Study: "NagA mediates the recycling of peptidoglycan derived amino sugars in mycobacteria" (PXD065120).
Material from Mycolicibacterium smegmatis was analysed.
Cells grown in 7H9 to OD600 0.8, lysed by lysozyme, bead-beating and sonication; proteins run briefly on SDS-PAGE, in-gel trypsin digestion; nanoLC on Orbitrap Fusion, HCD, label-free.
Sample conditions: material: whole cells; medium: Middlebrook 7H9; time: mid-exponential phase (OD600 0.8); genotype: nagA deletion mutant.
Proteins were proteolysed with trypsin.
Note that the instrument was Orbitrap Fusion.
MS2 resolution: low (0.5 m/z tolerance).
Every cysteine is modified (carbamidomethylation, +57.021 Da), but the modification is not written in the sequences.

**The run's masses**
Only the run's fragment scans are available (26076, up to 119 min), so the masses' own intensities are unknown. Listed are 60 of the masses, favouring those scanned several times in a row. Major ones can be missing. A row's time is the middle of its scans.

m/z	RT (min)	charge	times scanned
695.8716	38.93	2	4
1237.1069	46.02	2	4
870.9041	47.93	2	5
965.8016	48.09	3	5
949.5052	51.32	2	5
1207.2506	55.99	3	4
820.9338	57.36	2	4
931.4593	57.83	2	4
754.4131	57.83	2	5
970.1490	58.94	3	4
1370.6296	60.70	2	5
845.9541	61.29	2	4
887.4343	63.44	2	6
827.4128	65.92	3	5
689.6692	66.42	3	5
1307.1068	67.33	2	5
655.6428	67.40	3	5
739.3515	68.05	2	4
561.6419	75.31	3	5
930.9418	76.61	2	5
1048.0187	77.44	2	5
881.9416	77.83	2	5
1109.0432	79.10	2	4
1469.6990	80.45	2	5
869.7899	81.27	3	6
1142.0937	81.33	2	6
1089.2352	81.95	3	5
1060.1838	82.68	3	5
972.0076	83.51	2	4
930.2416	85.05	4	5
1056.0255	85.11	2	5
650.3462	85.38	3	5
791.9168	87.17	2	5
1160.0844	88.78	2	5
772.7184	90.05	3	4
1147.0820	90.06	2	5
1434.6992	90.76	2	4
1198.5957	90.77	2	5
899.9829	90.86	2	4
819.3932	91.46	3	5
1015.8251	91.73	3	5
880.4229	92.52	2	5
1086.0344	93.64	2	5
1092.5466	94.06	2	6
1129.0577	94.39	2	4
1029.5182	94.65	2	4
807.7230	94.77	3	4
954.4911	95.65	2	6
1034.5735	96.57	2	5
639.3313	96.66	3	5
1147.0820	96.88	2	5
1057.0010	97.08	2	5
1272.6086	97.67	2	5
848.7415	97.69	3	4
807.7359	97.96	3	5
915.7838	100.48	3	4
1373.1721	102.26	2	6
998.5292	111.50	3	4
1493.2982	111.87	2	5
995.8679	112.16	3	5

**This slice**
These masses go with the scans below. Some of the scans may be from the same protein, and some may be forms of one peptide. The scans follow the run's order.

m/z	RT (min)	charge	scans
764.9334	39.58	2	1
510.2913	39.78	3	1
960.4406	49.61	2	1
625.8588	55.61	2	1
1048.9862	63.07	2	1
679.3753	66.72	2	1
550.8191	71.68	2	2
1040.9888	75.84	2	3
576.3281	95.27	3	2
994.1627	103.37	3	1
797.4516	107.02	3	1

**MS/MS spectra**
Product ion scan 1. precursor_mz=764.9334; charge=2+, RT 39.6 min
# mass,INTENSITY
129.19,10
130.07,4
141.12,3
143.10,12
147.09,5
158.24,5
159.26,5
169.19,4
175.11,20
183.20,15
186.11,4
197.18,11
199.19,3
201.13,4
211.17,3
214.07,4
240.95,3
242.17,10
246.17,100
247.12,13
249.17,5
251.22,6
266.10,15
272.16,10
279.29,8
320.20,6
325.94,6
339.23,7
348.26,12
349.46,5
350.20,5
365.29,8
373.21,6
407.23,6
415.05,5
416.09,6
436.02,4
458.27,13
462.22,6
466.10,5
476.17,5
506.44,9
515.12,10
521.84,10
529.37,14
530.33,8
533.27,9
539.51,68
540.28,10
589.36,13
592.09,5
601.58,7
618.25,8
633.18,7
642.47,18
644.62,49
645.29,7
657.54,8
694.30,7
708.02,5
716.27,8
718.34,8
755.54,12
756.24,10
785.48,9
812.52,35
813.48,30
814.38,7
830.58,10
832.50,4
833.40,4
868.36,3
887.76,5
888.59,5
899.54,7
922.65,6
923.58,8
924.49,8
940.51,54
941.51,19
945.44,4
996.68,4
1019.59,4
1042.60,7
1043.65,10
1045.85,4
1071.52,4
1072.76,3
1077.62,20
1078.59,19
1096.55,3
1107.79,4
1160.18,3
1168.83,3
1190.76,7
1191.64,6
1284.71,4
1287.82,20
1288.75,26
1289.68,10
Likeliest peptide: AAVPIHQGIIAPDAR
How sure: confident
Protein: Beta-lactamase-like protein (MSMEI_5676, I7GEX7)
Peaks accounted for:
246.17 → y2
539.51 → y10^2
940.51 → y9
644.62 → y12^2
812.52 → y8
1077.62 → y10
1287.82 → y12
175.11 → y1
941.51 → y9 M+1
642.47 → y6
529.37 → y5
458.27 → y4
589.36 → b6
143.10 → b2
755.54 → y7
1043.65 → a11
756.24 → parent-18^2
242.17 → b3
923.58 → y9-17
1190.76 → y11
339.23 → b4
1168.83 → b12

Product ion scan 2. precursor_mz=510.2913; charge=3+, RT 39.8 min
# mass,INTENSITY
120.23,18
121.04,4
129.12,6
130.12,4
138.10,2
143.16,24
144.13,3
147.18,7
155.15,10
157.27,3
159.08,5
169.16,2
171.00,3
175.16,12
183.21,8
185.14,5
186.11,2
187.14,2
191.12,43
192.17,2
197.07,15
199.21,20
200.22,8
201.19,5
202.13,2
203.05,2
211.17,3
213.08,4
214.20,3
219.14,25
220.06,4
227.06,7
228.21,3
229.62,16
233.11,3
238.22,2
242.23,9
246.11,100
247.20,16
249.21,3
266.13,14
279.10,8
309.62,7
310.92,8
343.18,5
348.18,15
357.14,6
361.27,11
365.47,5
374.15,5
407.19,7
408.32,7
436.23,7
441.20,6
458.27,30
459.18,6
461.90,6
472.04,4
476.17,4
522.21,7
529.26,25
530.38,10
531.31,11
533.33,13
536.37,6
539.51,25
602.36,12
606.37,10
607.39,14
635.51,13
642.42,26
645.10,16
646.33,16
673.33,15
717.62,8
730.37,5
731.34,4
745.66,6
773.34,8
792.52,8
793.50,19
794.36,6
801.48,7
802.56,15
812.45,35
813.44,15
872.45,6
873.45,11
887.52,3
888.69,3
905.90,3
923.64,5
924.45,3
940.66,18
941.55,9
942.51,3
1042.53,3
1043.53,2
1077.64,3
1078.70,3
Same neutral mass as scan 1, at another charge and at about the same time. The peaks in common include that scan's y2, y4, y5, y6, y8, y9, y10 and y10^2.
Likeliest peptide: AAVPIHQGIIAPDAR
How sure: confident
Protein: Beta-lactamase-like protein (MSMEI_5676, I7GEX7)
Peaks accounted for:
246.11 → y2
812.45 → y8
458.27 → y4
642.42 → y6
539.51 → y10^2
529.26 → y5
143.16 → b2
940.66 → y9
229.62 → y4^2
813.44 → y8 M+1
635.51 → y12-18^2
175.16 → y1
361.27 → y3
530.38 → y5 M+1
242.23 → b3
941.55 → y9 M+1
441.20 → y4-17
459.18 → y4 M+1
536.37 → b11^2
343.18 → y3-18
887.52 → b9
1077.64 → y10

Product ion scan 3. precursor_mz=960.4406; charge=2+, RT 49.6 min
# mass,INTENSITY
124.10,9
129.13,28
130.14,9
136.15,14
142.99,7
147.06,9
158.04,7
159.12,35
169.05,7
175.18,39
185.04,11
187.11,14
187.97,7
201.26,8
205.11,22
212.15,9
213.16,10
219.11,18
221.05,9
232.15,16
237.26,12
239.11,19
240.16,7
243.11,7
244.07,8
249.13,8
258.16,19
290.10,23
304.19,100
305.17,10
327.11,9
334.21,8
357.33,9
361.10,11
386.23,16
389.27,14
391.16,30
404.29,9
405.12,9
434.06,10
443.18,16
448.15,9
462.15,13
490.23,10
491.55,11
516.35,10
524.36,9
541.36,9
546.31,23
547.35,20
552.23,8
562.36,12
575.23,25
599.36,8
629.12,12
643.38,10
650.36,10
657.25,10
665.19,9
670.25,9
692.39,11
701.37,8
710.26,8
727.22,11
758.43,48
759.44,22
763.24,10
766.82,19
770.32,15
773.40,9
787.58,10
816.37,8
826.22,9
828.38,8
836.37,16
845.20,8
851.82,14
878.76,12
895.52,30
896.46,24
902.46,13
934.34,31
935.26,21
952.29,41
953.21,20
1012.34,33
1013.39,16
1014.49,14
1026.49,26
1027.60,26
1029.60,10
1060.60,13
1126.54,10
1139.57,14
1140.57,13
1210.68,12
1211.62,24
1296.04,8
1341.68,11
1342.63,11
Likeliest peptide: YGEGTAMAIMHPDNSVAR
How sure: confident
Protein: PapA3 (papA3, Q2M5K5)
Peaks accounted for:
758.43 → y7
952.29 → parent-17^2
175.18 → y1
895.52 → y8
1026.49 → y9
546.31 → y5
759.44 → y7 M+1
389.27 → b4-18
1139.57 → y10
1210.68 → y11
692.39 → b7-18
1342.63 → y12 M+1
1341.68 → y12
643.38 → y6-18
490.23 → b5-18
221.05 → b2
710.26 → b7
158.04 → y1-17

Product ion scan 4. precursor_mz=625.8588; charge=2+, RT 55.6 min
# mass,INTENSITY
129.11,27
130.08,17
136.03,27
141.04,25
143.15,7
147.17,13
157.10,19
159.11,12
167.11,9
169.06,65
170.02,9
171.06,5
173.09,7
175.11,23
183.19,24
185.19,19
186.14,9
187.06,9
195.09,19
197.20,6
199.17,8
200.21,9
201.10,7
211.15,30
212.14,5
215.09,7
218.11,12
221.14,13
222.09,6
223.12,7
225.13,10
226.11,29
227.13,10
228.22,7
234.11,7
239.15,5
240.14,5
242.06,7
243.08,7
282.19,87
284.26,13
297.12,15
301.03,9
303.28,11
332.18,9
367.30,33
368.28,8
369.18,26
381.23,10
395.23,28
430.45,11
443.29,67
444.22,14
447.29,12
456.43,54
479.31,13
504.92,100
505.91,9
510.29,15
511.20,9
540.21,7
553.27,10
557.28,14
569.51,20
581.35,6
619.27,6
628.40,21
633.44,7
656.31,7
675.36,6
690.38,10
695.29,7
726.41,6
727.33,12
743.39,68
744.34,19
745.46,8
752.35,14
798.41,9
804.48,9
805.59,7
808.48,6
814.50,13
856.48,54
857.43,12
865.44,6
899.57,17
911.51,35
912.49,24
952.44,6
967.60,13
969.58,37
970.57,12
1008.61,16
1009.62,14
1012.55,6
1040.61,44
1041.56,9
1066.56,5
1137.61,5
Likeliest peptide: LPALLDANPQAK
How sure: confident
Protein: Beta-lactamase-like protein (MSMEI_5676, I7GEX7)
Peaks accounted for:
282.19 → b3
743.39 → y7
443.29 → y4
856.48 → y8
1040.61 → y10
969.58 → y9
367.30 → a4
211.15 → b2
395.23 → b4
129.11 → y1-18
183.19 → a2
628.40 → y6
569.51 → y11^2
744.34 → y7 M+1
557.28 → y5
444.22 → y4 M+1
147.17 → y1
218.11 → y2
970.57 → y9 M+1
857.43 → y8 M+1
1041.56 → y10 M+1
200.21 → y2-18
540.21 → y5-17
952.44 → y9-17
726.41 → y7-17
808.48 → b8
1137.61 → y11

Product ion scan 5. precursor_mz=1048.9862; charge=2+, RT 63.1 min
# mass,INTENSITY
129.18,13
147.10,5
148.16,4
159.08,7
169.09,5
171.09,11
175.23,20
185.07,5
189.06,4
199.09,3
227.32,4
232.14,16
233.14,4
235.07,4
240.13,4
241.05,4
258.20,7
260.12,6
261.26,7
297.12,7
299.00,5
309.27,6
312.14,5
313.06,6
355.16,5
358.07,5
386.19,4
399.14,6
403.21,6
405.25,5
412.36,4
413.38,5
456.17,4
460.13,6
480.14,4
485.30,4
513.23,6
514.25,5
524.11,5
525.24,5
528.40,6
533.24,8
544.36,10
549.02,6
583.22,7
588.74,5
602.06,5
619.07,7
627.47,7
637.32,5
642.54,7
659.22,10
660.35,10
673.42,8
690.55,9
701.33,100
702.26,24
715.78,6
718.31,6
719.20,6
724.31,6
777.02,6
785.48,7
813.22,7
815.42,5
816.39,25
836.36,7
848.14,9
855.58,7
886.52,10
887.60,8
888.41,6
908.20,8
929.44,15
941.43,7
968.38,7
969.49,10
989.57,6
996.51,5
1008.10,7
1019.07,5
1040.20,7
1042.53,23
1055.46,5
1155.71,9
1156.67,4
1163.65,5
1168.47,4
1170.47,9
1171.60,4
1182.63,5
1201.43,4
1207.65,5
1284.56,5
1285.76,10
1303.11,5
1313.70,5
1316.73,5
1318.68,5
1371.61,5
Likeliest peptide: STSSDM[+15.9949]TSEILLDPAQTER
How sure: confident
Protein: PapA3 (papA3, Q2M5K5)
Peaks accounted for:
701.33 → y6
816.39 → y7
702.26 → y6 M+1
1042.53 → y9
175.23 → y1
929.44 → y8
171.09 → b2-18
1155.71 → y10
533.24 → y4
813.22 → b8
460.13 → b5-18
1284.56 → y11
1055.46 → b10
1371.61 → y12
405.25 → y3
189.06 → b2
1168.47 → b11
1156.67 → y10 M+1

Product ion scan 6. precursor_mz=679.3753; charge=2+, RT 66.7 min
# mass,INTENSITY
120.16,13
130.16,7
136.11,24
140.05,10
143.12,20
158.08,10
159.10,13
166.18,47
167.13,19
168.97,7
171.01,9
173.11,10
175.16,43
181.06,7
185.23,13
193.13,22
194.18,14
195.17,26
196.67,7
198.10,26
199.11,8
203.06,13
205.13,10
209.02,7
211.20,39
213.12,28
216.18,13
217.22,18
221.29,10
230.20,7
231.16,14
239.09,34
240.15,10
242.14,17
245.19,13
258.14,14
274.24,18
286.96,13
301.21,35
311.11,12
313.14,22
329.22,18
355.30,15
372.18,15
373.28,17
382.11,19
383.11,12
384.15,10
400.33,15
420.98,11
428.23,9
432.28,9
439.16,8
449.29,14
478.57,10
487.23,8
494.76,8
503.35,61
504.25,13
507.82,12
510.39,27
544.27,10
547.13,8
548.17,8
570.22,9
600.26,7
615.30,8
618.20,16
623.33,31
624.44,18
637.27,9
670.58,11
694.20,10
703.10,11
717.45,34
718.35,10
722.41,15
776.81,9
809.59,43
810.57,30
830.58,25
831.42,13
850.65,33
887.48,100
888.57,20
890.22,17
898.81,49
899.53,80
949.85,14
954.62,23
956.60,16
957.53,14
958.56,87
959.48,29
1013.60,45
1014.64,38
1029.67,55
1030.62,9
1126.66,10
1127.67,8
Likeliest peptide: ASGLAAGIVDAGLSR
How sure: confident
Protein: Molybdopterin biosynthesis protein (MSMEG_5485, A0R3I5)
Peaks accounted for:
887.48 → y9
958.56 → y10
503.35 → y5
1029.67 → y11
175.16 → y1
301.21 → a4
717.45 → y7
959.48 → y10 M+1
510.39 → b7-18
198.10 → b3-18
830.58 → y8
888.57 → y9 M+1
329.22 → b4
722.41 → b9-18
400.33 → b5
372.18 → a5
216.18 → b3
159.10 → b2
245.19 → y2-17
504.25 → y5 M+1
831.42 → y8 M+1
670.58 → parent-18^2
718.35 → y7 M+1
432.28 → y4
1030.62 → y11 M+1

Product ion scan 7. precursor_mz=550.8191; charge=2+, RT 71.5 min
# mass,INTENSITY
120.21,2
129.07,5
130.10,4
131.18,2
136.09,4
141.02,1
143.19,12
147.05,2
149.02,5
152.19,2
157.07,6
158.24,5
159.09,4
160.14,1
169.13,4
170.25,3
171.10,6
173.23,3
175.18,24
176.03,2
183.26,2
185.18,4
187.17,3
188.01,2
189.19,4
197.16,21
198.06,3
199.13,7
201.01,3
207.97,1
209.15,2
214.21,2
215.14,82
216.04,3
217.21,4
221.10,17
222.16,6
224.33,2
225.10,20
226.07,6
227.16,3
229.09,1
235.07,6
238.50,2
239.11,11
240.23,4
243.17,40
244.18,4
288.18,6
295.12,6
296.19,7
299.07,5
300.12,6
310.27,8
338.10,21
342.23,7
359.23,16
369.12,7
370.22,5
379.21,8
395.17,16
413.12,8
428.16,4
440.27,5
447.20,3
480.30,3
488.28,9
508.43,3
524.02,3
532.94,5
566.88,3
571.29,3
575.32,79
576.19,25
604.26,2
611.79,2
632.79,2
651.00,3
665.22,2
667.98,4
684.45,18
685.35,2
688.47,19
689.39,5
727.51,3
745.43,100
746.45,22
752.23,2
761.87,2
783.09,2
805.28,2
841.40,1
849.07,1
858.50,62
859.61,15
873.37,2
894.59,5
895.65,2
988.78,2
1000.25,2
Likeliest peptide: ELLGISEALR
How sure: confident
Protein: Molybdopterin biosynthesis protein (MSMEG_5485, A0R3I5)
Peaks accounted for:
745.43 → y7
215.14 → a2
575.32 → y5
858.50 → y8
243.17 → b2
576.19 → y5 M+1
175.18 → y1
746.45 → y7 M+1
338.10 → b3-18
225.10 → b2-18
688.47 → y6
395.17 → b4-18
359.23 → y3
859.61 → y8 M+1
488.28 → y4
342.23 → y3-17
157.07 → y1-18
288.18 → y2
689.39 → y6 M+1
727.51 → y7-18

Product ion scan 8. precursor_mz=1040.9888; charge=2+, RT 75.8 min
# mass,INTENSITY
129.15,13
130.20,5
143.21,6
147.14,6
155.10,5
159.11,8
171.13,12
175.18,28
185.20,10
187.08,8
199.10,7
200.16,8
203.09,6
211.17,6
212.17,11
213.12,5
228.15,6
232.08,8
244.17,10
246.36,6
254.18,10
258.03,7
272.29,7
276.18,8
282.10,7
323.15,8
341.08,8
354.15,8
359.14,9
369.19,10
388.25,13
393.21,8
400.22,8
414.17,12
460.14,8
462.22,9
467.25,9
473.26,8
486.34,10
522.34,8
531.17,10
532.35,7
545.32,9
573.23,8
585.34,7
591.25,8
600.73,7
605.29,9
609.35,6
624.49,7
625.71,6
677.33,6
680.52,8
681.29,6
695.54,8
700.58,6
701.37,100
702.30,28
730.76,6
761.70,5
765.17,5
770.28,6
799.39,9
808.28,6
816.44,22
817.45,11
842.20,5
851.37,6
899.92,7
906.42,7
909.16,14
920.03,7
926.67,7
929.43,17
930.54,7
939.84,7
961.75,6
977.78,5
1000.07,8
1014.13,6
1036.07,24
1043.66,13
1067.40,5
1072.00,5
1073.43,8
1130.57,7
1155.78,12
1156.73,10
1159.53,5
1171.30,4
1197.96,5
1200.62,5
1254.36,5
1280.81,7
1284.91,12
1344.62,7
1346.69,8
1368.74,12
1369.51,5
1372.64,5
Against scan 5, this peptide measures about 15.99 Da lighter. Shared peaks include scan 5's y1, y6, y7, y8, y10 and y11.
Likeliest peptide: STSSDMTSEILLDPAQTER
How sure: probable
Protein: PapA3 (papA3, Q2M5K5)
Peaks accounted for:
701.37 → y6
702.30 → y6 M+1
175.18 → y1
816.44 → y7
929.43 → y8
388.25 → y3-17
1155.78 → y10
171.13 → b2-18
1284.91 → y11
817.45 → y7 M+1
1156.73 → y10 M+1
799.39 → y7-17
591.25 → b6-18
276.18 → b3
460.14 → b5-18
258.03 → b3-18
930.54 → y8 M+1
609.35 → b6

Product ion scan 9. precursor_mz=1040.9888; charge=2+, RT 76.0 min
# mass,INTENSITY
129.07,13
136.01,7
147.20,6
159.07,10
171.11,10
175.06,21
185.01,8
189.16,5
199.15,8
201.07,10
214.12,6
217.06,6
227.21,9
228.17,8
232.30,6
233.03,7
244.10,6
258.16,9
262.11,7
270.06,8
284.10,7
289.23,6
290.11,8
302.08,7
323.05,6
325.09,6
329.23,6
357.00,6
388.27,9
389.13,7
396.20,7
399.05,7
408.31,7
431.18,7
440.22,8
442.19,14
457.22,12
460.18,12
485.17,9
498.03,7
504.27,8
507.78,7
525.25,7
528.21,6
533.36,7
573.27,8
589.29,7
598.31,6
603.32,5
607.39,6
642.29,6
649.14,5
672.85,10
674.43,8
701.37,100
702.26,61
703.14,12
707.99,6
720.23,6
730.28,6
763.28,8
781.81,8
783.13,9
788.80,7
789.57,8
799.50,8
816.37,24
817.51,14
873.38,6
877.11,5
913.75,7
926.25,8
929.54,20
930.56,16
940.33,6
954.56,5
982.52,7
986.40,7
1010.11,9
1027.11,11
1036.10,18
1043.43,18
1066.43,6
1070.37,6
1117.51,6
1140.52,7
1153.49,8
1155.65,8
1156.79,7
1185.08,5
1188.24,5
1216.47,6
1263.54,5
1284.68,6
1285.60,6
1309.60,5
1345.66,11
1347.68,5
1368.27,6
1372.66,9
The same precursor as scan 8 and at about the same time. The peaks in common include that scan's y1, y6, y7, y8, y10 and y11.
Likeliest peptide: STSSDMTSEILLDPAQTER
How sure: probable
Protein: PapA3 (papA3, Q2M5K5)
Peaks accounted for:
701.37 → y6
816.37 → y7
175.06 → y1
929.54 → y8
817.51 → y7 M+1
460.18 → b5-18
171.11 → b2-18
258.16 → b3-18
388.27 → y3-17
926.25 → b9
1155.65 → y10
533.36 → y4
1156.79 → y10 M+1
1284.68 → y11
1285.60 → y11 M+1
189.16 → b2

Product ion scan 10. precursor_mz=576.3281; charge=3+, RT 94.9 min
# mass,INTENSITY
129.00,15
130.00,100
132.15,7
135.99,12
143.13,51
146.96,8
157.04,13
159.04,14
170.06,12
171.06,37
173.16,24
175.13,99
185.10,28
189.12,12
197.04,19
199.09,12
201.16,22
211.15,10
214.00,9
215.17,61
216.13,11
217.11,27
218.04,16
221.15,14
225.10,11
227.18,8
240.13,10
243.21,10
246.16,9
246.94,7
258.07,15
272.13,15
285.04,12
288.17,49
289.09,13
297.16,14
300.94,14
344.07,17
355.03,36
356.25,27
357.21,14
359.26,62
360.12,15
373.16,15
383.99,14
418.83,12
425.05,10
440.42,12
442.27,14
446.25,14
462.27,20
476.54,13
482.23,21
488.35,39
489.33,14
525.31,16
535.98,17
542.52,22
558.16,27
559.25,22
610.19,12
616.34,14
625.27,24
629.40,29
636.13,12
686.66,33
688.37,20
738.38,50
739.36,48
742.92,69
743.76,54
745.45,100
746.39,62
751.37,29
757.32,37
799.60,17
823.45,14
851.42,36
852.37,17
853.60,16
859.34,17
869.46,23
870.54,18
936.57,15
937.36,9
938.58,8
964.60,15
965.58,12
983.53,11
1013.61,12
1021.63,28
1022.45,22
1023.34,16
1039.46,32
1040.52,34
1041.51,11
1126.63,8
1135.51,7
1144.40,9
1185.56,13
Against scan 7, this peptide measures about 626.34 Da heavier. The peaks in common include scan 7's b2, y1, y2, y3, y4, y6 and y7.
Likeliest peptide: ELLDRELLGISEALR
How sure: confident
Protein: Molybdopterin biosynthesis protein (MSMEG_5485, A0R3I5)
Peaks accounted for:
745.45 → y7
175.13 → y1
742.92 → y13^2
746.39 → y7 M+1
359.26 → y3
215.17 → a2
738.38 → b6-18
288.17 → y2
488.35 → y4
686.66 → y12^2
1039.46 → b9
1021.63 → b9-18
869.46 → b7
1022.45 → b9-18 M+1
688.37 → y6
799.60 → y14^2
964.60 → b8-18
360.12 → y3 M+1
373.16 → y7^2
489.33 → y4 M+1
225.10 → b2-18
243.21 → b2
1135.51 → b10-17

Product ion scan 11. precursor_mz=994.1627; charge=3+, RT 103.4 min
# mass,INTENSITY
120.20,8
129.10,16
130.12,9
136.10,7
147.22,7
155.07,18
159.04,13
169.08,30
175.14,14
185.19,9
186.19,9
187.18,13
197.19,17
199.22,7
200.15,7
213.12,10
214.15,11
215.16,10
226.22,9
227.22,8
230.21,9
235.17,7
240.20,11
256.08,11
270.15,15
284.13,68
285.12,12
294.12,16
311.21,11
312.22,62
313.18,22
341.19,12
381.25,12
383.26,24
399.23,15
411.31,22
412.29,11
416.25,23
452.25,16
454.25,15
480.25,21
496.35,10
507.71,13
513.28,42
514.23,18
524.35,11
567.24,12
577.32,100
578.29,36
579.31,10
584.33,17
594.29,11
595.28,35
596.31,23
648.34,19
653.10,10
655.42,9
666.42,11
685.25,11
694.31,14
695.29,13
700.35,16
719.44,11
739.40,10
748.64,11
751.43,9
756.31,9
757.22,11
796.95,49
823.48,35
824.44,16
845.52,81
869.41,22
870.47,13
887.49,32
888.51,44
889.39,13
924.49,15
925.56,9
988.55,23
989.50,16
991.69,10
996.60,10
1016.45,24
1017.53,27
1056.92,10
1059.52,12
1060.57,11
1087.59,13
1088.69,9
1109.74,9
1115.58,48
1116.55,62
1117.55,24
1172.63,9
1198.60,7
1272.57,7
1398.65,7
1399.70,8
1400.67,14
Likeliest peptide: FMHPGDALFVPGEPVDVLATPAAAPWM[+15.9949]K
How sure: confident
Protein: Beta-lactamase-like protein (MSMEI_5676, I7GEX7)
Peaks accounted for:
577.32 → y4
1115.58 → b10
513.28 → b4
578.29 → y4 M+1
887.49 → y8
1016.45 → b9
988.55 → y9
416.25 → b3
869.41 → b8
480.25 → y3
648.34 → y5
514.23 → b4 M+1
294.12 → y2
989.50 → y9 M+1
159.04 → immonium W
1059.52 → y10
685.25 → b6
748.64 → b14^2
719.44 → y6
1056.92 → y20^2
1172.63 → y11
756.31 → b7
1399.70 → b13 M+1
1398.65 → b13
147.22 → y1

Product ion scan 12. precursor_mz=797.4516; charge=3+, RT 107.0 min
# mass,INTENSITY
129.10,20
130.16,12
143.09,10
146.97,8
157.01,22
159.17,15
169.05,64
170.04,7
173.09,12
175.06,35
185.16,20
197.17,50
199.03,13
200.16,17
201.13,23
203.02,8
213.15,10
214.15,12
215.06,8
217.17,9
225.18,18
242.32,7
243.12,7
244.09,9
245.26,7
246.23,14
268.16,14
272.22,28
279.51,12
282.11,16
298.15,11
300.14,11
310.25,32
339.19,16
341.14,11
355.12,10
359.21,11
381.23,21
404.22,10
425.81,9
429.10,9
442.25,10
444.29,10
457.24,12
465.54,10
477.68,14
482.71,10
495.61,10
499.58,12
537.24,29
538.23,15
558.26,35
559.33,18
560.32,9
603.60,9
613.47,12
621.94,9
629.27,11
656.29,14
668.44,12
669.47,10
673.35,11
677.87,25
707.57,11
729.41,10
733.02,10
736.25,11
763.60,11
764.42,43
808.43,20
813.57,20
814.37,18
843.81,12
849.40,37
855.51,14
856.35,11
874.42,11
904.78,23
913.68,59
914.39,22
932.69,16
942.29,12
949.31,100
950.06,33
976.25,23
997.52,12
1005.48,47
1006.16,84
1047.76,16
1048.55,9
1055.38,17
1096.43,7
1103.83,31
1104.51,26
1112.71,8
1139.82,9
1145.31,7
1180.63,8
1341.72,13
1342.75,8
Likeliest peptide: ALPVIAEAVGDQVEVLLDGGIRR
How sure: confident
Protein: Pre-mycofactocin synthase (mftD, A0QSB9)
Peaks accounted for:
949.31 → y18^2
913.68 → y17^2
1005.48 → y19^2
849.40 → y16^2
558.26 → y5
175.06 → y1
1103.83 → y21^2
677.87 → y12^2
157.01 → a2 or y1-18
381.23 → b4
813.57 → y15^2
185.16 → b2
1055.38 → y20^2
282.11 → b3
656.29 → y6-17
673.35 → y6
444.29 → y3

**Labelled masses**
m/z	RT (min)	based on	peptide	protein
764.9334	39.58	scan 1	AAVPIHQGIIAPDAR	Beta-lactamase-like protein (I7GEX7)
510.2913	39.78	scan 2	AAVPIHQGIIAPDAR	Beta-lactamase-like protein (I7GEX7)
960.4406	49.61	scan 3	YGEGTAMAIMHPDNSVAR	papA3
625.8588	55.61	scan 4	LPALLDANPQAK	Beta-lactamase-like protein (I7GEX7)
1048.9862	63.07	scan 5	STSSDM[+15.9949]TSEILLDPAQTER	papA3
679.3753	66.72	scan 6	ASGLAAGIVDAGLSR	Molybdopterin biosynthesis protein (A0R3I5)
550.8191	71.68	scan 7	ELLGISEALR	Molybdopterin biosynthesis protein (A0R3I5)
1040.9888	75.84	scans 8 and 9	STSSDMTSEILLDPAQTER	papA3
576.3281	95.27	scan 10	ELLDRELLGISEALR	Molybdopterin biosynthesis protein (A0R3I5)
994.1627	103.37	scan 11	FMHPGDALFVPGEPVDVLATPAAAPWM[+15.9949]K	Beta-lactamase-like protein (I7GEX7)
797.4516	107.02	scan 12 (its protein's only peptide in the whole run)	ALPVIAEAVGDQVEVLLDGGIRR	mftD (rests on one peptide)

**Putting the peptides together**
- Scans 1, 2, 4 and 11: 3 peptides of Beta-lactamase-like protein (MSMEI_5676, I7GEX7). These scans cover residues 112-123, 187-214 and 229-243 of its 269 residues.
- Scans 3, 5, 8 and 9: 2 peptides of PapA3 (papA3, Q2M5K5). These scans cover residues 320-338 and 493-510 of its 537 residues.
- Scans 6, 7 and 10: 3 peptides of Molybdopterin biosynthesis protein (MSMEG_5485, A0R3I5). These scans cover residues 105-134 of its 178 residues.